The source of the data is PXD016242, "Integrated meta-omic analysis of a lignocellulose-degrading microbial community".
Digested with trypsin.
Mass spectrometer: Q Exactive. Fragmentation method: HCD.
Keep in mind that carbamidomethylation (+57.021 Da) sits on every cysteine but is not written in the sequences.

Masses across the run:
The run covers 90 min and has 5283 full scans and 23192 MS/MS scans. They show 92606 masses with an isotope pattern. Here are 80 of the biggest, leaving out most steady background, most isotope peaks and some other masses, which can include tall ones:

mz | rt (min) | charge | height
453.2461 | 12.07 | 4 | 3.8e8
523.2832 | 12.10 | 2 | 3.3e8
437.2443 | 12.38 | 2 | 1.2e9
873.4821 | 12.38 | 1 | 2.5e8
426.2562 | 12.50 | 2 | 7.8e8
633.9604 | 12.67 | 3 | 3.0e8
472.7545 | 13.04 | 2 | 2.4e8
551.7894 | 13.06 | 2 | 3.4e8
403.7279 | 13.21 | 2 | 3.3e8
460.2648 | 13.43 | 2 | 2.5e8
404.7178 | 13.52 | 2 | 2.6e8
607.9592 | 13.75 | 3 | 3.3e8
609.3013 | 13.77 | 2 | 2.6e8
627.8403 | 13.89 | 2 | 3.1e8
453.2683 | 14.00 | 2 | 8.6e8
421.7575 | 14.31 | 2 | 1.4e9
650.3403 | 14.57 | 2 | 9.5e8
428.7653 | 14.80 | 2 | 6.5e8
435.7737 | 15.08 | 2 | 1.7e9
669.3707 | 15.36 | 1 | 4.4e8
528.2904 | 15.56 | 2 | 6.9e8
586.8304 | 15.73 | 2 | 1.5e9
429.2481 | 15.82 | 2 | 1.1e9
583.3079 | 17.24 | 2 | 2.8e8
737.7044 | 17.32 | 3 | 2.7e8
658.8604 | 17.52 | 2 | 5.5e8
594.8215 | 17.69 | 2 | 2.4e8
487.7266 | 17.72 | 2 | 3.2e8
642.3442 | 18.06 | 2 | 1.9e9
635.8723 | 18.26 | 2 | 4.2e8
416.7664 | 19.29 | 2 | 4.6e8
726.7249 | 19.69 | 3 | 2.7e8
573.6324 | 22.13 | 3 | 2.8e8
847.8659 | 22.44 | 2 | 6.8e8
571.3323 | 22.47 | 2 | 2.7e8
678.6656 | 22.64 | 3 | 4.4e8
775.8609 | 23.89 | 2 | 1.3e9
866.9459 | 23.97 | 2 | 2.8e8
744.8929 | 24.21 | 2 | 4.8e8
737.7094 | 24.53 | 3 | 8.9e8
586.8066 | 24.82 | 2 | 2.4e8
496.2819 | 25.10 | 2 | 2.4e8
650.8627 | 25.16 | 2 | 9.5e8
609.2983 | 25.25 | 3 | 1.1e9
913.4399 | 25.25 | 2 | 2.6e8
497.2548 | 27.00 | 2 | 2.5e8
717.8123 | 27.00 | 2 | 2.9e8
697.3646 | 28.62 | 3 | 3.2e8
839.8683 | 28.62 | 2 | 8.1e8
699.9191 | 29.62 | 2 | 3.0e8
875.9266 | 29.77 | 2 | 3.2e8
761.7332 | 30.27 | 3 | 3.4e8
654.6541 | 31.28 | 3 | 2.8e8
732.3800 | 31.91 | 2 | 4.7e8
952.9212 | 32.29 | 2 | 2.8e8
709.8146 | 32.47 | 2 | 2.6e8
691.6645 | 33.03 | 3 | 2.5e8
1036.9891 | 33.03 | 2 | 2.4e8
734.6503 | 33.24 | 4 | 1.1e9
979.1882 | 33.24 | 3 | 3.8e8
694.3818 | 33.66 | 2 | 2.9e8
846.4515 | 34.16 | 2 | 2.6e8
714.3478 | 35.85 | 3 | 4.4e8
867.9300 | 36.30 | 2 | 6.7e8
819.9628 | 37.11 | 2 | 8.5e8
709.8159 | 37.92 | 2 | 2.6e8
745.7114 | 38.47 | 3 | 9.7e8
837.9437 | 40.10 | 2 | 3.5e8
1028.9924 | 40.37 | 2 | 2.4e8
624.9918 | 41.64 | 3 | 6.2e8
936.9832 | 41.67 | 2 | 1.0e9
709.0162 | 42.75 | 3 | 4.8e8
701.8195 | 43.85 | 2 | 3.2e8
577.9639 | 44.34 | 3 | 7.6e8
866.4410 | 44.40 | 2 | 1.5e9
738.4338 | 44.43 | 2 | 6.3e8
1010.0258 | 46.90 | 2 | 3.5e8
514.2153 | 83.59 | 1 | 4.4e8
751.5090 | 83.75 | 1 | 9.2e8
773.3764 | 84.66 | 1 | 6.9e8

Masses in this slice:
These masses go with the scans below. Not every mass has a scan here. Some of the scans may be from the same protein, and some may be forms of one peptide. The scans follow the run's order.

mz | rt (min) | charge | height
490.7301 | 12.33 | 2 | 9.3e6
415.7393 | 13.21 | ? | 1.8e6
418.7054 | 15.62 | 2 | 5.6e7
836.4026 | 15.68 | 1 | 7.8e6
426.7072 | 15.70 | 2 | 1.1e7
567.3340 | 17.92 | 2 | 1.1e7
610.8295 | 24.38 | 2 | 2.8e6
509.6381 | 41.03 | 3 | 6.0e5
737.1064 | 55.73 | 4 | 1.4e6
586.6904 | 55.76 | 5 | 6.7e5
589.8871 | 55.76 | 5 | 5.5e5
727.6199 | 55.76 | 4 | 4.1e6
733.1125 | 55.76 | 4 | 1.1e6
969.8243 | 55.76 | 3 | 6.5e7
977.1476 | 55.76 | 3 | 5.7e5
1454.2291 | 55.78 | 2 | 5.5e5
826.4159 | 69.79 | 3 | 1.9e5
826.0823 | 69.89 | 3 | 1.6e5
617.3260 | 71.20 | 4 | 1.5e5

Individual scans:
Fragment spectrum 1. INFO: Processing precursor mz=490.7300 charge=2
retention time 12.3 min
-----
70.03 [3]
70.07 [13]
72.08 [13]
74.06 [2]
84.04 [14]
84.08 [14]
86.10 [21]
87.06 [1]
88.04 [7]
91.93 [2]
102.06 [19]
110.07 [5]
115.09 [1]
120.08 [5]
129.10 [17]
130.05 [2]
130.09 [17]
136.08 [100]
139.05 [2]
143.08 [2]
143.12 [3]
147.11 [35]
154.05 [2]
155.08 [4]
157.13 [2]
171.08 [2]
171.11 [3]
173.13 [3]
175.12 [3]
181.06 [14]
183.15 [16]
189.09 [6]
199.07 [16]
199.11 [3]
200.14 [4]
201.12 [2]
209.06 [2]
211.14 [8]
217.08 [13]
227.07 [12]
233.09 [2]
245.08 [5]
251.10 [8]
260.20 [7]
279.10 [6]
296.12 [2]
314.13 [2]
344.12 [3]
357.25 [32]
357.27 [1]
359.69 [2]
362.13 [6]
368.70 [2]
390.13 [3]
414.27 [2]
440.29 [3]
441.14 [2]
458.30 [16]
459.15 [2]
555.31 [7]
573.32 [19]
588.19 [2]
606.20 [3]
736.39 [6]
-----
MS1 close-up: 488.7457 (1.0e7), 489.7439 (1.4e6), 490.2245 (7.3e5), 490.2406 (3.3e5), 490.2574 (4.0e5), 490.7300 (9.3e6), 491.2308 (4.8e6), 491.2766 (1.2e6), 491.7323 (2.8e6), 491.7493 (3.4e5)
Proposed peptide: EDYDTPIK - very strong
Peak labels: 147.11 is y1+ | 260.20 is y2+ | 357.25 is y3+ | 458.30 is y4+ | 573.32 is y5+ | 736.39 is y6+ | 368.70 is y6++ | 245.08 is b2+ | 129.10 is y1-H2O+ | 130.09 is y1-NH3+ | 440.29 is y4-H2O+ | 555.31 is y5-H2O+ | 359.69 is y6-H2O++ | 227.07 is b2-H2O+ | 390.13 is b3-H2O+ | 606.20 is b5-H2O+ | 102.06 is a1+ | 217.08 is a2+ | 171.11 is internal-TP-CO | 183.15 is internal-PI-CO | 199.11 is internal-TP | 211.14 is internal-PI | 251.10 is internal-DY-CO | 279.10 is internal-DY | 296.12 is internal-DTP-H2O | 314.13 is internal-DTP | 70.07 is immonium P | 74.06 is immonium T | 84.04 is immonium E-H2O | 84.08 is immonium K-NH3 | 86.10 is immonium L/I | 88.04 is immonium D | 136.08 is immonium Y

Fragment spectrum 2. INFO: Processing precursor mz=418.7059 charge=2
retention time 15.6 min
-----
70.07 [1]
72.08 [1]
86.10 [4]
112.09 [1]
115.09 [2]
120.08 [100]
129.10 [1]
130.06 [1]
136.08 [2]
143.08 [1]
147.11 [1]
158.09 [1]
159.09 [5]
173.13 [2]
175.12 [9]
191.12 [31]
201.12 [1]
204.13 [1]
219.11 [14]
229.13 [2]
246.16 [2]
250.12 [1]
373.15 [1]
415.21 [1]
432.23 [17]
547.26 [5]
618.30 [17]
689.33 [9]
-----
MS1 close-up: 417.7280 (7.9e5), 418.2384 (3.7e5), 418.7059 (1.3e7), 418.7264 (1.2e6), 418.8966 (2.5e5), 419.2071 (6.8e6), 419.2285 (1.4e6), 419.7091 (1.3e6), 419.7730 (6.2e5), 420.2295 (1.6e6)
Proposed peptide: FAADWAR - very strong
Peak labels: 175.12 is y1+ | 246.16 is y2+ | 432.23 is y3+ | 547.26 is y4+ | 618.30 is y5+ | 689.33 is y6+ | 219.11 is b2+ | 158.09 is y1-NH3+ | 229.13 is y2-NH3+ | 415.21 is y3-NH3+ | 191.12 is a2+ | 115.09 is internal-AA-CO | 143.08 is internal-AA | 373.15 is internal-ADW | 112.09 is immonium R-NH3 | 120.08 is immonium F | 159.09 is immonium W

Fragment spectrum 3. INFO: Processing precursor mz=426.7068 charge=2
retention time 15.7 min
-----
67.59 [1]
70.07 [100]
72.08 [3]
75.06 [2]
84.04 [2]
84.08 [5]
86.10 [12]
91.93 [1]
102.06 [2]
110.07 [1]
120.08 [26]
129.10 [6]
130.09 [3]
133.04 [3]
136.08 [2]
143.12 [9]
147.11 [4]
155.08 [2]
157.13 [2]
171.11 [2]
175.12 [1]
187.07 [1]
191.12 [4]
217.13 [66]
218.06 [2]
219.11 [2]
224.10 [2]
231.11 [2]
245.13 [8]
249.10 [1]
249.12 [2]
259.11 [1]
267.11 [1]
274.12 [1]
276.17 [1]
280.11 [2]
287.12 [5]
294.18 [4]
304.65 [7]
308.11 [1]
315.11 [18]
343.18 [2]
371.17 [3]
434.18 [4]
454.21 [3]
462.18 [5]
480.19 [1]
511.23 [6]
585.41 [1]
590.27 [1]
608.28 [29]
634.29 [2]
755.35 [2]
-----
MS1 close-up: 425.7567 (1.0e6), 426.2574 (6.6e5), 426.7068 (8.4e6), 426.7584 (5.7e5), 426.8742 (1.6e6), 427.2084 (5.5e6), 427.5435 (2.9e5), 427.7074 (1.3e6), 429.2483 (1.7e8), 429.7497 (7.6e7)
Proposed peptide: PGCFMLK - very weak
Peak labels: 147.11 is y1+ | 755.35 is y6+ | 155.08 is b2+ | 315.11 is b3+ | 462.18 is b4+ | 129.10 is y1-H2O+ | 130.09 is y1-NH3+ | 287.12 is a3+ | 434.18 is a4+ | 218.06 is internal-GC | 280.11 is internal-CF-CO | 308.11 is internal-CF | 70.07 is immonium P | 84.08 is immonium K-NH3 | 86.10 is immonium L/I | 120.08 is immonium F | 133.04 is immonium C(cam)

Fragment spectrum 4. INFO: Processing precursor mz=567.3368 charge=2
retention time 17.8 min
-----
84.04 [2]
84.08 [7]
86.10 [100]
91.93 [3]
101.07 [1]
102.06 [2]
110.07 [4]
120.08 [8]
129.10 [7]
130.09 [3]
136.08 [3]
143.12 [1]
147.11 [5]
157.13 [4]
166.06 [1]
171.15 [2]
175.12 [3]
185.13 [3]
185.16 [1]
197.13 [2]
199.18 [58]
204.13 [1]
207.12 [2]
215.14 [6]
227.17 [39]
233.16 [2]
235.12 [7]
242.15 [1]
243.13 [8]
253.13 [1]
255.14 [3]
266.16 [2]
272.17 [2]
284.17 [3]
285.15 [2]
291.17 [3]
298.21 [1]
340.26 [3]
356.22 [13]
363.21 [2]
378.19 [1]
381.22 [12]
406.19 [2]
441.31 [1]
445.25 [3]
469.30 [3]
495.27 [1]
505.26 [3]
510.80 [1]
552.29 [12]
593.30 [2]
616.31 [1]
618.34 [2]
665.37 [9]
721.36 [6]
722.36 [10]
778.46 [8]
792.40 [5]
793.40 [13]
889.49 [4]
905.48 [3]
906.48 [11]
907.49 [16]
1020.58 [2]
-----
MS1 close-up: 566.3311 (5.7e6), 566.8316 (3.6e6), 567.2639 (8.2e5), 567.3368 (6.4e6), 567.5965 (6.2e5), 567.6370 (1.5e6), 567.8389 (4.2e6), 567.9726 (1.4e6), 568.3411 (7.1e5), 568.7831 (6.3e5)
Proposed peptide: LLEILGNPHK - very strong
Peak labels: 147.11 is y1+ | 284.17 is y2+ | 381.22 is y3+ | 495.27 is y4+ | 552.29 is y5+ | 665.37 is y6+ | 778.46 is y7+ | 907.49 is y8+ | 1020.58 is y9+ | 510.80 is y9++ | 227.17 is b2+ | 356.22 is b3+ | 469.30 is b4+ | 129.10 is y1-H2O+ | 130.09 is y1-NH3+ | 266.16 is y2-H2O+ | 363.21 is y3-H2O+ | 889.49 is y8-H2O+ | 445.25 is y8-H2O++ | 199.18 is a2+ | 441.31 is a4+ | 207.12 is internal-PH-CO | 215.14 is internal-LE-CO | 235.12 is internal-PH | 243.13 is internal-LE | 285.15 is internal-LGN | 84.04 is immonium E-H2O | 84.08 is immonium K-NH3 | 86.10 is immonium L/I | 102.06 is immonium E | 110.07 is immonium H

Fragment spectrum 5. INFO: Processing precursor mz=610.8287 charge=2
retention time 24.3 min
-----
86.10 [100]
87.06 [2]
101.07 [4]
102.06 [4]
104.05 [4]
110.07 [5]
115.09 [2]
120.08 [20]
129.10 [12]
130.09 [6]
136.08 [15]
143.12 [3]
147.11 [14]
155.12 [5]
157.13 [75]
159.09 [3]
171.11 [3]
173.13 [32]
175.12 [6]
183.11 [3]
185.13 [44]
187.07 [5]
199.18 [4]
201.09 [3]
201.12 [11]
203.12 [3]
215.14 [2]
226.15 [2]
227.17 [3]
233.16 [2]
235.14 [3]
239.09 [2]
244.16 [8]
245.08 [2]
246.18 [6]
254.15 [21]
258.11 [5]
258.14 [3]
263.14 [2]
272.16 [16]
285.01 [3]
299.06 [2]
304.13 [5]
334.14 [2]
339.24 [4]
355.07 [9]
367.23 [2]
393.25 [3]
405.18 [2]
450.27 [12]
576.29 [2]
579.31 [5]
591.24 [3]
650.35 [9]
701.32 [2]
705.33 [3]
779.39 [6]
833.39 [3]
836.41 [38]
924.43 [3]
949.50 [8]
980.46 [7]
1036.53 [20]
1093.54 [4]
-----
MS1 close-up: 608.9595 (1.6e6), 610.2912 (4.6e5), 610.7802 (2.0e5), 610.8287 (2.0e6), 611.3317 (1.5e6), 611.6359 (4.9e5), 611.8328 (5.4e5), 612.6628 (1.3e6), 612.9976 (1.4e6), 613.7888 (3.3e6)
Proposed peptide: ALSLGEGEGFIK - strong
Peak labels: 147.11 is y1+ | 650.35 is y6+ | 779.39 is y7+ | 836.41 is y8+ | 949.50 is y9+ | 1036.53 is y10+ | 185.13 is b2+ | 272.16 is b3+ | 129.10 is y1-H2O+ | 130.09 is y1-NH3+ | 254.15 is b3-H2O+ | 367.23 is b4-H2O+ | 157.13 is a2+ | 244.16 is a3+ | 143.12 is internal-LG-CO | 171.11 is internal-LG | 173.13 is internal-LS-CO | 183.11 is internal-LS-H2O | 187.07 is internal-GE | 201.12 is internal-LS | 258.14 is internal-SLG | 334.14 is internal-EGF | 86.10 is immonium L/I | 102.06 is immonium E | 120.08 is immonium F

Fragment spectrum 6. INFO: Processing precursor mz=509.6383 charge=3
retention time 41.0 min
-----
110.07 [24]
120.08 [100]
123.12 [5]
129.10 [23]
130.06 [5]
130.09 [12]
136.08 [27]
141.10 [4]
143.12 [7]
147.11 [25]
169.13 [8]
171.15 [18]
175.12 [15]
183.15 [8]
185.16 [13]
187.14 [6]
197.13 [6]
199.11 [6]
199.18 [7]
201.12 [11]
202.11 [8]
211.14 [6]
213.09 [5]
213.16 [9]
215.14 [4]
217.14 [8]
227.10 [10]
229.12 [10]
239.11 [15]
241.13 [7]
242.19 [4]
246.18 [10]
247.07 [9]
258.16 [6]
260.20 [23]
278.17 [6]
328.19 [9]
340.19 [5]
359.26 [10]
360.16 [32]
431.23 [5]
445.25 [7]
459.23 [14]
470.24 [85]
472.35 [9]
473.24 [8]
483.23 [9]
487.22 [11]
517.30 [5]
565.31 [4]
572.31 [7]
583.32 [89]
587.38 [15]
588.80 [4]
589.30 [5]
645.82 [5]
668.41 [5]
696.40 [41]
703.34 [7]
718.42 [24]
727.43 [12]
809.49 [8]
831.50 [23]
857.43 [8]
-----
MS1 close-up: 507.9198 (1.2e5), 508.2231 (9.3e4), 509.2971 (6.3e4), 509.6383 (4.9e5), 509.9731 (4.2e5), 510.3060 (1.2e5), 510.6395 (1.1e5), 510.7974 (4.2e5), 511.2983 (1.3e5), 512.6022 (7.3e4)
Proposed peptide: TRPDIILMDIVLK - very strong
Peak labels: 147.11 is y1+ | 260.20 is y2+ | 359.26 is y3+ | 472.35 is y4+ | 587.38 is y5+ | 718.42 is y6+ | 831.50 is y7+ | 258.16 is b2+ | 470.24 is b4+ | 583.32 is b5+ | 696.40 is b6+ | 809.49 is b7+ | 129.10 is y1-H2O+ | 130.09 is y1-NH3+ | 242.19 is y2-H2O+ | 241.13 is b2-NH3+ | 565.31 is b5-H2O+ | 668.41 is a6+ | 185.16 is internal-IV-CO | 201.12 is internal-DI-CO | 213.09 is internal-PD | 213.16 is internal-IV | 229.12 is internal-DI | 247.07 is internal-MD | 328.19 is internal-DIV | 360.16 is internal-LMD | 459.23 is internal-MDIV | 473.24 is internal-ILMD

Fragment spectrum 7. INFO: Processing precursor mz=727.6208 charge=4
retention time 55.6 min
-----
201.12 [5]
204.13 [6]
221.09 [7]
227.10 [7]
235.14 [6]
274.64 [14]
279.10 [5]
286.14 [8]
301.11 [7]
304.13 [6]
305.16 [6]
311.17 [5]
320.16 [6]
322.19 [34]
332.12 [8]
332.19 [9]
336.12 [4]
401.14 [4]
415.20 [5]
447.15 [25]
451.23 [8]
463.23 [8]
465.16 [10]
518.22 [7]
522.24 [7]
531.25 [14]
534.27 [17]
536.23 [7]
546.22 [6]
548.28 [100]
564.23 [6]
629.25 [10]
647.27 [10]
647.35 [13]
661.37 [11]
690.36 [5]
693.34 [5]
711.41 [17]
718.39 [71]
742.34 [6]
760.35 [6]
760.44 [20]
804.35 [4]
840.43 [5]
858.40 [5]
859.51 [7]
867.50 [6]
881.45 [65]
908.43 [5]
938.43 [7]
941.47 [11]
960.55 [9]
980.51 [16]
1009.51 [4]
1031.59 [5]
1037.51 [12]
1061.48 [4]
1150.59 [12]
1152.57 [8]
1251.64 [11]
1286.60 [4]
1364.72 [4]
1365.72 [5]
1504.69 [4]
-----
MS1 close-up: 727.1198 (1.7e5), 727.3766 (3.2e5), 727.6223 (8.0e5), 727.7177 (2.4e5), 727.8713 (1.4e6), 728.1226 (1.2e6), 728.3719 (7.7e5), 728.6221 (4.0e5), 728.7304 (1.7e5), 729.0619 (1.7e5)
Proposed peptide: EGYDVTIFEALHEPGGVLVYGIPEFR - strong
Peak labels: 322.19 is y2+ | 451.23 is y3+ | 548.28 is y4+ | 274.64 is y4++ | 661.37 is y5+ | 718.39 is y6+ | 881.45 is y7+ | 980.51 is y8+ | 465.16 is b4+ | 564.23 is b5+ | 1504.69 is b13+ | 858.40 is b16++ | 305.16 is y2-NH3+ | 531.25 is y4-NH3+ | 332.12 is b3-H2O+ | 447.15 is b4-H2O+ | 546.22 is b5-H2O+ | 647.27 is b6-H2O+ | 760.35 is b7-H2O+ | 536.23 is a5+ | 201.12 is internal-VT | 221.09 is internal-GY | 227.10 is internal-EP | 279.10 is internal-YD | 311.17 is internal-PGGV | 320.16 is internal-VYG | 336.12 is internal-GYD

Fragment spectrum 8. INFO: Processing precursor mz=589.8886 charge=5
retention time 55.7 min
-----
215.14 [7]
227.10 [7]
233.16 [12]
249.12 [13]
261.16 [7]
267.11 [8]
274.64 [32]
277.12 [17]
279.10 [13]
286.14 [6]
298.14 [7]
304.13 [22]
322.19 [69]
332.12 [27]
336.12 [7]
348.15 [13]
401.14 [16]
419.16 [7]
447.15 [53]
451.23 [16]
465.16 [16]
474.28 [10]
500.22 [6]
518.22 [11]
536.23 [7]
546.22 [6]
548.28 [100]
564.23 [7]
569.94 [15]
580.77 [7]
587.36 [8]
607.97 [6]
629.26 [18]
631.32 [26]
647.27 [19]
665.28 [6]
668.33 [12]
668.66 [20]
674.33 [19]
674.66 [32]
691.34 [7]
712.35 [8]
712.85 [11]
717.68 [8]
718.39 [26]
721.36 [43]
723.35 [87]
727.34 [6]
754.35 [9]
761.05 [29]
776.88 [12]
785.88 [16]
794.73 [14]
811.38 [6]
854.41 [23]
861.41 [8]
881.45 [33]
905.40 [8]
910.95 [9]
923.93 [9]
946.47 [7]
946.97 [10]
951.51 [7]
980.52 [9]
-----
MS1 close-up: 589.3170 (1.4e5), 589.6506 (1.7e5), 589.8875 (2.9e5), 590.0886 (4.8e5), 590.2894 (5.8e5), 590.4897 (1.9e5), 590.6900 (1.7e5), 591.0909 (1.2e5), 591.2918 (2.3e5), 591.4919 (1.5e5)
Against scan 7, this peptide measures about 37.95 Da heavier. The peaks in common include that scan's b5+, y2+, y3+, y4+, y4++, y6+, y7+ and y8+.
Proposed peptide: EGYDVTIFEALHEPGGVLVYGIPEFR with a potassium ion in place of a proton (+37.956 Da); the site is not settled - strong
Peak labels: 322.19 is y2+ | 451.23 is y3+ | 548.28 is y4+ | 274.64 is y4++ | 718.39 is y6+ | 881.45 is y7+ | 980.52 is y8+ | 785.88 is y14++ | 854.41 is y15++ | 569.94 is y15+++ | 910.95 is y16++ | 946.47 is y17++ | 631.32 is y17+++ | 674.33 is y18+++ | 723.35 is y19+++ | 761.05 is y20+++ | 794.73 is y21+++ | 465.16 is b4+ | 564.23 is b5+ | 665.28 is b6+ | 776.88 is y14-H2O++ | 332.12 is b3-H2O+ | 447.15 is b4-H2O+ | 546.22 is b5-H2O+ | 647.27 is b6-H2O+ | 536.23 is a5+ | 215.14 is internal-TI | 227.10 is internal-PE | 233.16 is internal-IF-CO | 249.12 is internal-FE-CO | 261.16 is internal-IF | 277.12 is internal-FE | 279.10 is internal-YD | 336.12 is internal-GYD | 348.15 is internal-FEA | 674.66 is y18+++ iso1 | 946.97 is y17++ iso1

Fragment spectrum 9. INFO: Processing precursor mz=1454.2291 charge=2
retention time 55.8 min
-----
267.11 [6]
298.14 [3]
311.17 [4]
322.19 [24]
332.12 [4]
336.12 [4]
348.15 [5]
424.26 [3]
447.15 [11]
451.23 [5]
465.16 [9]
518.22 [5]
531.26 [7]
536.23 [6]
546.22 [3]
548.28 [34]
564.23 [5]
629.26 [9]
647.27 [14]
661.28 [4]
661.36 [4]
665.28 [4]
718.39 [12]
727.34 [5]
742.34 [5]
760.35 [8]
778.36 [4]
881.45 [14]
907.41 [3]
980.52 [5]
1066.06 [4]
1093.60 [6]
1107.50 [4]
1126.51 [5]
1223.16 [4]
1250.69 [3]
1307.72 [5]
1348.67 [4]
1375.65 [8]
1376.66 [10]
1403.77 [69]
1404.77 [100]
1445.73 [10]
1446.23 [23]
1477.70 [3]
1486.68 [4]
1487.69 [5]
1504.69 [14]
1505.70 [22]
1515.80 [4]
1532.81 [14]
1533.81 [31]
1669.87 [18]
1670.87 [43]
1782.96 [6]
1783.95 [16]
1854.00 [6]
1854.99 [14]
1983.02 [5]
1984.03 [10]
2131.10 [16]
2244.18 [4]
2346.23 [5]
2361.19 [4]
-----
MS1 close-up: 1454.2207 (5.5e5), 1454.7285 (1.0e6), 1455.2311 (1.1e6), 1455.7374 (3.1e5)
The same neutral mass as scan 7, at another charge and at about the same time. The peaks in common include scan 7's b13+, y2+, y3+, y4+, y5+, y6+, y7+ and y8+.
Proposed peptide: EGYDVTIFEALHEPGGVLVYGIPEFR - very strong
Peak labels: 322.19 is y2+ | 451.23 is y3+ | 548.28 is y4+ | 661.36 is y5+ | 718.39 is y6+ | 881.45 is y7+ | 980.52 is y8+ | 1093.60 is y9+ | 1403.77 is y13+ | 1532.81 is y14+ | 1669.87 is y15+ | 1782.96 is y16+ | 1854.00 is y17+ | 1983.02 is y18+ | 465.16 is b4+ | 564.23 is b5+ | 665.28 is b6+ | 778.36 is b7+ | 1375.65 is b12+ | 1504.69 is b13+ | 531.26 is y4-NH3+ | 332.12 is b3-H2O+ | 447.15 is b4-H2O+ | 546.22 is b5-H2O+ | 647.27 is b6-H2O+ | 760.35 is b7-H2O+ | 907.41 is b8-H2O+ | 1107.50 is b10-H2O+ | 1486.68 is b13-H2O+ | 536.23 is a5+ | 1445.73 is precursor-NH3++ | 267.11 is internal-HE | 311.17 is internal-PGGV | 336.12 is internal-GYD | 348.15 is internal-FEA | 424.26 is internal-PGGVL | 1376.66 is b12+ iso1 | 1404.77 is y13+ iso1 | 1446.23 is precursor-NH3++ iso1 | 1487.69 is b13-H2O+ iso1 | 1505.70 is b13+ iso1 | 1984.03 is y18+ iso1

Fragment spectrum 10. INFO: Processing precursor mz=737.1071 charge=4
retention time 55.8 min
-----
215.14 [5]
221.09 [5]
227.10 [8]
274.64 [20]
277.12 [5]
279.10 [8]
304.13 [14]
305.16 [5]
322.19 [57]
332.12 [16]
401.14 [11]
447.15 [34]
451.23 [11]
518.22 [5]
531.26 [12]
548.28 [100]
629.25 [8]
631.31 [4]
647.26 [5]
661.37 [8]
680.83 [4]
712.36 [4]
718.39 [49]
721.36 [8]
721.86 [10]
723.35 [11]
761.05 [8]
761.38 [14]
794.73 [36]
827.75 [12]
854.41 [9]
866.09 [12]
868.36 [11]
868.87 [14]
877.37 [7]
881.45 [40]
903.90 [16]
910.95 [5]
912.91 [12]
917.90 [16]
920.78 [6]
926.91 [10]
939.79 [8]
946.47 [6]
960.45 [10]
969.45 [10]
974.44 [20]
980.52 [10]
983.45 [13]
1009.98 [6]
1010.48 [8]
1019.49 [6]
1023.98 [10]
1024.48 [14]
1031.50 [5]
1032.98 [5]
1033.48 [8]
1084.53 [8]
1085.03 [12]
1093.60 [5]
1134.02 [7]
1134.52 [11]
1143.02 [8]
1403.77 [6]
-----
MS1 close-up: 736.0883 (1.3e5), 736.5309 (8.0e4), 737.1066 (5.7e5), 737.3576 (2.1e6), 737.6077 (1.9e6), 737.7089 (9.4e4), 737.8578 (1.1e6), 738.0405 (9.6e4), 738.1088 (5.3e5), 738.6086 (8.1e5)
Against scan 7, the neutral mass is about 37.95 Da heavier. Recurring here: that scan's y2+, y3+, y4+, y4++, y5+, y6+, y7+ and y8+. Shifted by that mass, divided by the ion's charge: that scan's b16++ to 877.37.
Proposed peptide: EGYDVTIFEALHEPGGVLVYGIPEFR with a calcium ion in place of two protons (+37.947 Da) (unlocalised) - strong
Peak labels: 322.19 is y2+ | 451.23 is y3+ | 548.28 is y4+ | 274.64 is y4++ | 661.37 is y5+ | 718.39 is y6+ | 881.45 is y7+ | 980.52 is y8+ | 1093.60 is y9+ | 1403.77 is y13+ | 854.41 is y15++ | 910.95 is y16++ | 946.47 is y17++ | 1084.53 is y19++ | 723.35 is y19+++ | 761.05 is y20+++ | 794.73 is y21+++ | 827.75 is y22+++ | 866.09 is y23+++ | 877.37 is b16++ | 926.91 is b17++ | 983.45 is b18++ | 1032.98 is b19++ | 1143.02 is b21++ | 305.16 is y2-NH3+ | 531.26 is y4-NH3+ | 332.12 is b3-H2O+ | 447.15 is b4-H2O+ | 647.26 is b6-H2O+ | 868.36 is b16-H2O++ | 917.90 is b17-H2O++ | 974.44 is b18-H2O++ | 1023.98 is b19-H2O++ | 1134.02 is b21-H2O++ | 215.14 is internal-TI | 221.09 is internal-GY | 227.10 is internal-PE | 277.12 is internal-FE | 279.10 is internal-YD | 761.38 is y20+++ iso1 | 868.87 is b16-H2O++ iso1 | 1024.48 is b19-H2O++ iso1 | 1033.48 is b19++ iso1 | 1085.03 is y19++ iso1 | 1134.52 is b21-H2O++ iso1

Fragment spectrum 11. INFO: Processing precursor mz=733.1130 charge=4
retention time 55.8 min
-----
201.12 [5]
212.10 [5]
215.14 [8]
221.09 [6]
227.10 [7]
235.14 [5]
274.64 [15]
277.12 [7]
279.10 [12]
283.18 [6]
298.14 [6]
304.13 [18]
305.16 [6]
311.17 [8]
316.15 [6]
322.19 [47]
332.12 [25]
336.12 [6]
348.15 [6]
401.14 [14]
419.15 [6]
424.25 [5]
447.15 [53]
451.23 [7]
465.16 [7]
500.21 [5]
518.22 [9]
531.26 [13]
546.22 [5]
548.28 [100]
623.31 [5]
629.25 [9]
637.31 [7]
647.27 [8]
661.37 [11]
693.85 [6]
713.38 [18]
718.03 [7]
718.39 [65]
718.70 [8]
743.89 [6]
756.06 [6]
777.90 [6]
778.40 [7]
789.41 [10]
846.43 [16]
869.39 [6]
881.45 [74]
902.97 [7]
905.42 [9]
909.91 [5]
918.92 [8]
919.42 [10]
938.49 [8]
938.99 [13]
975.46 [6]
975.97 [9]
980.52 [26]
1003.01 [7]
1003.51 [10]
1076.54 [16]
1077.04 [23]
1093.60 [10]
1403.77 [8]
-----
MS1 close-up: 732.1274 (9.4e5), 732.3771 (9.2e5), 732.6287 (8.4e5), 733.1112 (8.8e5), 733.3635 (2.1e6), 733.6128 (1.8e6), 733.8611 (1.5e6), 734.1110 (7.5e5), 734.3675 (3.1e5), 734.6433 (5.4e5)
Compared with scan 7, this peptide measures about 21.97 Da heavier. Recurring here: scan 7's y2+, y3+, y4+, y4++, y5+, y6+, y7+ and y8+. Moved by the same mass, divided by the ion's charge: that scan's b16++ to 869.39.
Proposed peptide: EGYDVTIFEALHEPGGVLVYGIPEFR + a sodium ion in place of a proton (+21.982 Da) (site open) - strong
Peak labels: 322.19 is y2+ | 451.23 is y3+ | 548.28 is y4+ | 274.64 is y4++ | 661.37 is y5+ | 718.39 is y6+ | 881.45 is y7+ | 980.52 is y8+ | 1093.60 is y9+ | 1403.77 is y13+ | 777.90 is y14++ | 846.43 is y15++ | 902.97 is y16++ | 938.49 is y17++ | 1003.01 is y18++ | 1076.54 is y19++ | 718.03 is y19+++ | 789.41 is y21+++ | 465.16 is b4+ | 869.39 is b16++ | 918.92 is b17++ | 975.46 is b18++ | 305.16 is y2-NH3+ | 531.26 is y4-NH3+ | 332.12 is b3-H2O+ | 447.15 is b4-H2O+ | 546.22 is b5-H2O+ | 647.27 is b6-H2O+ | 909.91 is b17-H2O++ | 201.12 is internal-VT | 212.10 is internal-PGG | 215.14 is internal-TI | 221.09 is internal-GY | 227.10 is internal-PE | 277.12 is internal-FE | 279.10 is internal-YD | 298.14 is internal-DVT-H2O | 311.17 is internal-PGGV | 316.15 is internal-DVT | 336.12 is internal-GYD | 348.15 is internal-FEA | 424.25 is internal-PGGVL | 778.40 is y14++ iso1 | 919.42 is b17++ iso1 | 938.99 is y17++ iso1 | 975.97 is b18++ iso1 | 1003.51 is y18++ iso1 | 1077.04 is y19++ iso1

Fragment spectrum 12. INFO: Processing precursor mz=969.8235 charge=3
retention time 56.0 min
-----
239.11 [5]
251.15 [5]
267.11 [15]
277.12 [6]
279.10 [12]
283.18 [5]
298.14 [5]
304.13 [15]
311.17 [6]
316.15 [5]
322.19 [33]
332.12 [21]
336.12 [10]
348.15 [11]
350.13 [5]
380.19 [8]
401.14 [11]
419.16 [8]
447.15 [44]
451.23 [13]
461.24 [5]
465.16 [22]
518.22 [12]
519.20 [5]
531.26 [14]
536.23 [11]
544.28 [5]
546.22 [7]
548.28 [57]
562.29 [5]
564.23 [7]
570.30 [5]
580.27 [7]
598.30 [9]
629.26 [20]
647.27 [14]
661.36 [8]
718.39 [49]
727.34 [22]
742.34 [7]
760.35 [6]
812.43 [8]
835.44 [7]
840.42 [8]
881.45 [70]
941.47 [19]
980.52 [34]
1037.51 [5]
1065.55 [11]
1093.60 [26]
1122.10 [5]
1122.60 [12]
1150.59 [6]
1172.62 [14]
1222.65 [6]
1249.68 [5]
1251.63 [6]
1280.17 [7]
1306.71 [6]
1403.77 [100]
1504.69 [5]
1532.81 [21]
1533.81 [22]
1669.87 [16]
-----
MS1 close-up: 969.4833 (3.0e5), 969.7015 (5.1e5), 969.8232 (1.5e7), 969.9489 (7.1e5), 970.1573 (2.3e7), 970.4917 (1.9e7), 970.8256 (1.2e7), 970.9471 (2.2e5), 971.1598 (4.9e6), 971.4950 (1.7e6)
The same neutral mass as scan 9, at another charge and at about the same time. Shared peaks include that scan's y5+, y6+, y7+, y8+, y9+, y13+, y14+ and y15+.
Proposed peptide: EGYDVTIFEALHEPGGVLVYGIPEFR - very strong
Peak labels: 322.19 is y2+ | 451.23 is y3+ | 548.28 is y4+ | 661.36 is y5+ | 718.39 is y6+ | 881.45 is y7+ | 980.52 is y8+ | 1093.60 is y9+ | 1249.68 is y11+ | 1306.71 is y12+ | 1403.77 is y13+ | 1532.81 is y14+ | 1669.87 is y15+ | 835.44 is y15++ | 1065.55 is y19++ | 1122.10 is y20++ | 1172.62 is y21++ | 350.13 is b3+ | 465.16 is b4+ | 564.23 is b5+ | 1504.69 is b13+ | 531.26 is y4-NH3+ | 332.12 is b3-H2O+ | 447.15 is b4-H2O+ | 546.22 is b5-H2O+ | 647.27 is b6-H2O+ | 760.35 is b7-H2O+ | 536.23 is a5+ | 239.11 is internal-HE-CO | 251.15 is internal-LH | 267.11 is internal-HE | 277.12 is internal-FE | 279.10 is internal-YD | 298.14 is internal-DVT-H2O | 311.17 is internal-PGGV | 316.15 is internal-DVT | 336.12 is internal-GYD | 348.15 is internal-FEA | 380.19 is internal-LHE | 461.24 is internal-IFEA | 1122.60 is y20++ iso1 | 1533.81 is y14+ iso1

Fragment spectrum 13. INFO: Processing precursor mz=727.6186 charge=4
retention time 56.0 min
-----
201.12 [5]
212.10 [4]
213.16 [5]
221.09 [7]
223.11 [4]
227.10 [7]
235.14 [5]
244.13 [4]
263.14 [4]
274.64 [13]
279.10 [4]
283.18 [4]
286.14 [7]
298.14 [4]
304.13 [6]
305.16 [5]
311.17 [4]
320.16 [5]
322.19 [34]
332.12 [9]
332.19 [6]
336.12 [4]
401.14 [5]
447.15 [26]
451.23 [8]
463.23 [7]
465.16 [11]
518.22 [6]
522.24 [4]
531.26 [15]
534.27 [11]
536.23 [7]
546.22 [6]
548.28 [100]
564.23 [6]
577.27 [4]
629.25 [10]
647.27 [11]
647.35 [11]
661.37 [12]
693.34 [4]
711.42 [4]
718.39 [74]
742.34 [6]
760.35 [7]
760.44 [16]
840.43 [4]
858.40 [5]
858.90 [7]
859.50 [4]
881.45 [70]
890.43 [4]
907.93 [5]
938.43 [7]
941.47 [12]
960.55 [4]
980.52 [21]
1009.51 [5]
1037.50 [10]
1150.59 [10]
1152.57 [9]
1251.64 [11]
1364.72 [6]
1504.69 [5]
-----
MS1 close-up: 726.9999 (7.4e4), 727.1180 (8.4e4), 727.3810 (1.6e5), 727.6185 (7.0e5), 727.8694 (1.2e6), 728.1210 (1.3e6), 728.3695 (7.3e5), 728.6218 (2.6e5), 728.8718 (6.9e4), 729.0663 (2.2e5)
The same neutral mass as scan 9, in a different charge state and at about the same time. Shared peaks include that scan's b13+, y2+, y3+, y4+, y5+, y6+, y7+ and y8+.
Proposed peptide: EGYDVTIFEALHEPGGVLVYGIPEFR - strong
Peak labels: 322.19 is y2+ | 451.23 is y3+ | 548.28 is y4+ | 274.64 is y4++ | 661.37 is y5+ | 718.39 is y6+ | 881.45 is y7+ | 980.52 is y8+ | 465.16 is b4+ | 564.23 is b5+ | 1504.69 is b13+ | 858.40 is b16++ | 907.93 is b17++ | 305.16 is y2-NH3+ | 531.26 is y4-NH3+ | 332.12 is b3-H2O+ | 447.15 is b4-H2O+ | 546.22 is b5-H2O+ | 647.27 is b6-H2O+ | 760.35 is b7-H2O+ | 536.23 is a5+ | 201.12 is internal-VT | 212.10 is internal-PGG | 213.16 is internal-VL | 221.09 is internal-GY | 227.10 is internal-EP | 235.14 is internal-VY-CO | 263.14 is internal-VY | 279.10 is internal-YD | 311.17 is internal-PGGV | 320.16 is internal-VYG | 336.12 is internal-GYD | 858.90 is b16++ iso1

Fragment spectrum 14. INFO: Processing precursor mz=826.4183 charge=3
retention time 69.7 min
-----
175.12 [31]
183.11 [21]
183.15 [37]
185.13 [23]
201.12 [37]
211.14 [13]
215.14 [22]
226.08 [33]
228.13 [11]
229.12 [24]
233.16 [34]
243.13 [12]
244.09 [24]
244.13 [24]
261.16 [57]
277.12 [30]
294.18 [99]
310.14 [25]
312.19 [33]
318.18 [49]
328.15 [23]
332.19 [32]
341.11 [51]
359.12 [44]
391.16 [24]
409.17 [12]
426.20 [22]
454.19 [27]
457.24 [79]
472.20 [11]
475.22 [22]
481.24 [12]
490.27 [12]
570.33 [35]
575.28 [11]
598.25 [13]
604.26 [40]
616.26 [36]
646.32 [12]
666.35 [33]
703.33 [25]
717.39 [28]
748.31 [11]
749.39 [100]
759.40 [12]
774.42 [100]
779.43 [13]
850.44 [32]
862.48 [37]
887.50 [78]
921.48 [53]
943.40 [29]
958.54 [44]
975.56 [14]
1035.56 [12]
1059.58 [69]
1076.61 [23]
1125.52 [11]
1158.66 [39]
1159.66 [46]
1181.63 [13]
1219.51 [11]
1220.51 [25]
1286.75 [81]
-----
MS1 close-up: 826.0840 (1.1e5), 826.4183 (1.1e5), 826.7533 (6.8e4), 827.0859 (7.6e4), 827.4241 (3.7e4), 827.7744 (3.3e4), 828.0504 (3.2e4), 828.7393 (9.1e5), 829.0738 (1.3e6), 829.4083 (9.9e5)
Proposed peptide: ENN(deam)LGSPTEFEVVTAIGFLYFK picked at isotope +1 - strong
Peak labels: 294.18 is y2+ | 457.24 is y3+ | 570.33 is y4+ | 717.39 is y5+ | 774.42 is y6+ | 887.50 is y7+ | 958.54 is y8+ | 1059.58 is y9+ | 1158.66 is y10+ | 244.09 is b2+ | 359.12 is b3+ | 472.20 is b4+ | 616.26 is b6+ | 943.40 is b9+ | 1219.51 is b11+ | 226.08 is b2-H2O+ | 341.11 is b3-H2O+ | 454.19 is b4-H2O+ | 598.25 is b6-H2O+ | 183.11 is internal-VT-H2O | 185.13 is internal-AI | 201.12 is internal-VT | 229.12 is internal-N(deam)L | 233.16 is internal-FL-CO | 261.16 is internal-FL | 277.12 is internal-EF | 310.14 is internal-PTE-H2O | 318.18 is internal-IGF | 328.15 is internal-PTE | 475.22 is internal-PTEF | 481.24 is internal-GFLY | 604.26 is internal-PTEFE | 703.33 is internal-PTEFEV | 1159.66 is y10+ iso1 | 1220.51 is b11+ iso1

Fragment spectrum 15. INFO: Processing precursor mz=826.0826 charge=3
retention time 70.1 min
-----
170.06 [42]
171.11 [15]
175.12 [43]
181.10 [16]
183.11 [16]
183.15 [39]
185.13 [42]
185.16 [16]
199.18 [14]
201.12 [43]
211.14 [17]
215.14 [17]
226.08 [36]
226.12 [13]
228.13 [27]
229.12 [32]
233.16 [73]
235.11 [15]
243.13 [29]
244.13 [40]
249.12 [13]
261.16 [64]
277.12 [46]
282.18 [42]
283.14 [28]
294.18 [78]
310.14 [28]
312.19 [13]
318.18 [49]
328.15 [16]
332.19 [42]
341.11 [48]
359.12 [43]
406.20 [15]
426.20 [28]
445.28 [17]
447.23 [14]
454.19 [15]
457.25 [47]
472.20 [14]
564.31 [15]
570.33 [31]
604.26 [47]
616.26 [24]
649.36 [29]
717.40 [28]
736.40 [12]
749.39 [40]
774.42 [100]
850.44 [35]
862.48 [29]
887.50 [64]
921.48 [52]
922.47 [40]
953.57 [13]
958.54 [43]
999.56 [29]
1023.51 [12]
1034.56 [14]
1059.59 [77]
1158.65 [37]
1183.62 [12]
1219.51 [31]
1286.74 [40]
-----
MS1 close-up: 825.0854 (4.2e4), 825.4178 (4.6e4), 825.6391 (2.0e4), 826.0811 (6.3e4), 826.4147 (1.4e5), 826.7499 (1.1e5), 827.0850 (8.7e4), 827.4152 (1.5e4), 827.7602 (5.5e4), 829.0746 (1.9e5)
Proposed peptide: ENN(deam)LGSPTEFEVVTAIGFLYFK - strong; EN(deam)NLGSPTEFEVVTAIGFLYFK - very weak
Too few site-determining ions to place the modification firmly.
Peak labels (best match): 294.18 is y2+ | 457.25 is y3+ | 570.33 is y4+ | 717.40 is y5+ | 774.42 is y6+ | 887.50 is y7+ | 958.54 is y8+ | 1059.59 is y9+ | 1158.65 is y10+ | 359.12 is b3+ | 472.20 is b4+ | 616.26 is b6+ | 1219.51 is b11+ | 922.47 is y16-NH3++ | 226.08 is b2-H2O+ | 341.11 is b3-H2O+ | 454.19 is b4-H2O+ | 310.14 is internal-PTE-H2O | 318.18 is internal-IGF | 328.15 is internal-PTE | 604.26 is internal-PTEFE

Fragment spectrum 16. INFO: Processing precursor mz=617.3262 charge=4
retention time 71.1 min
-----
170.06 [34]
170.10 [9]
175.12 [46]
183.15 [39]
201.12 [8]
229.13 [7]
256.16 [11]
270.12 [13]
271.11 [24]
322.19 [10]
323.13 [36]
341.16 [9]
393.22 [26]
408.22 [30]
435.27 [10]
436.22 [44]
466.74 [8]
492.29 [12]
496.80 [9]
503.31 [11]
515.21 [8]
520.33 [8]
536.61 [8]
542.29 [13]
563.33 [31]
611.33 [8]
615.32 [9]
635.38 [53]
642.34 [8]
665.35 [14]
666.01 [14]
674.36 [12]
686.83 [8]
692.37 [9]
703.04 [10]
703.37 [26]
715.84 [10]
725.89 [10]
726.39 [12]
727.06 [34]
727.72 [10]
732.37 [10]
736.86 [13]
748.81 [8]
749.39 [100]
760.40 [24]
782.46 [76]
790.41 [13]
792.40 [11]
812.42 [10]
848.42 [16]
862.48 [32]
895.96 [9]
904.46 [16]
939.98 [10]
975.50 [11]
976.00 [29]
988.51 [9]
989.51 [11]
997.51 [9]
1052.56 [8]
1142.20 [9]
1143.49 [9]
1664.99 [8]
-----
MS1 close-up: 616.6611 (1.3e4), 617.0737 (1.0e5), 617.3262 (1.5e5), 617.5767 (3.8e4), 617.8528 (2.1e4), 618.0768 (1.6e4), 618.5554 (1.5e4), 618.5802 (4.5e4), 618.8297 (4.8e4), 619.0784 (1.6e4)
Proposed peptide: not identified

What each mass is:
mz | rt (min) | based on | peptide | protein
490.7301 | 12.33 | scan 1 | EDYDTPIK | Sulfide dehydrogenase (Flavoprotein) subunit SudA (A0A1H3A538)
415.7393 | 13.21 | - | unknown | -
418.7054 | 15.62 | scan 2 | FAADWAR | Sulfide dehydrogenase (Flavoprotein) subunit SudA (A0A1H3A538)
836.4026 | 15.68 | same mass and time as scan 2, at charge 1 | FAADWAR | Sulfide dehydrogenase (Flavoprotein) subunit SudA (A0A1H3A538)
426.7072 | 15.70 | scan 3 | PGCFMLK (only a guess) | -
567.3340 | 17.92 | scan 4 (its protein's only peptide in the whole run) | LLEILGNPHK | Dihydrofolate synthase/folylpolyglutamate synthase (U4QL06) (rests on one peptide)
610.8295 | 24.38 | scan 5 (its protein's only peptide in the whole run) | ALSLGEGEGFIK | Dihydrolipoyl dehydrogenase (A0A1H2VHZ7) (rests on one peptide)
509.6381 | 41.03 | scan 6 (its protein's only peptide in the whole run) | TRPDIILMDIVLK | Sensory transduction regulatory protein (O27792) (rests on one peptide)
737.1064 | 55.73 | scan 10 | EGYDVTIFEALHEPGGVLVYGIPEFR plus a calcium ion in place of two protons (+37.947 Da), site not determined | Sulfide dehydrogenase (Flavoprotein) subunit SudA (A0A1H3A538)
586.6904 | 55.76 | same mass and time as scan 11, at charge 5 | EGYDVTIFEALHEPGGVLVYGIPEFR with a sodium ion in place of a proton (+21.982 Da); the site is not settled | Sulfide dehydrogenase (Flavoprotein) subunit SudA (A0A1H3A538)
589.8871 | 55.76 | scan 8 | EGYDVTIFEALHEPGGVLVYGIPEFR and a potassium ion in place of a proton (+37.956 Da), position not fixed by the fragments | Sulfide dehydrogenase (Flavoprotein) subunit SudA (A0A1H3A538)
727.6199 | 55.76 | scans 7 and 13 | EGYDVTIFEALHEPGGVLVYGIPEFR | Sulfide dehydrogenase (Flavoprotein) subunit SudA (A0A1H3A538)
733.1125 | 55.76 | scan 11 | EGYDVTIFEALHEPGGVLVYGIPEFR and a sodium ion in place of a proton (+21.982 Da), position not fixed by the fragments | Sulfide dehydrogenase (Flavoprotein) subunit SudA (A0A1H3A538)
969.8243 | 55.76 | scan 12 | EGYDVTIFEALHEPGGVLVYGIPEFR | Sulfide dehydrogenase (Flavoprotein) subunit SudA (A0A1H3A538)
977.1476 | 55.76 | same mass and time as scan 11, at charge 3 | EGYDVTIFEALHEPGGVLVYGIPEFR and a sodium ion in place of a proton (+21.982 Da), position not fixed by the fragments | Sulfide dehydrogenase (Flavoprotein) subunit SudA (A0A1H3A538)
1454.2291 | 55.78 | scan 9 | EGYDVTIFEALHEPGGVLVYGIPEFR | Sulfide dehydrogenase (Flavoprotein) subunit SudA (A0A1H3A538)
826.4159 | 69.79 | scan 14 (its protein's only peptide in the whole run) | ENN(deam)LGSPTEFEVVTAIGFLYFK picked at isotope +1 | Dihydrofolate synthase/folylpolyglutamate synthase (U4QL06) (rests on one peptide)
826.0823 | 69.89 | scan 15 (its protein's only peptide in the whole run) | ENN(deam)LGSPTEFEVVTAIGFLYFK (site uncertain) | Dihydrofolate synthase/folylpolyglutamate synthase (U4QL06) (rests on one peptide)
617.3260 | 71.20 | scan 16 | unknown | -

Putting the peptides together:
- Scans 1, 2, 7, 8, 9, 10, 11, 12 and 13: 3 peptides of Sulfide dehydrogenase (Flavoprotein) subunit SudA (SAMN05660923_01988, A0A1H3A538, Tepidimicrobium xylanilyticum). These scans cover residues 118-124, 160-185 and 270-277 of its 467 residues.
- Scans 4, 14 and 15: 2 peptides of Dihydrofolate synthase/folylpolyglutamate synthase (TEPIRE1_1613, U4QL06, Tepidanaerobacter acetatoxydans). These scans cover residues 35-44 and 118-139 of its 466 residues.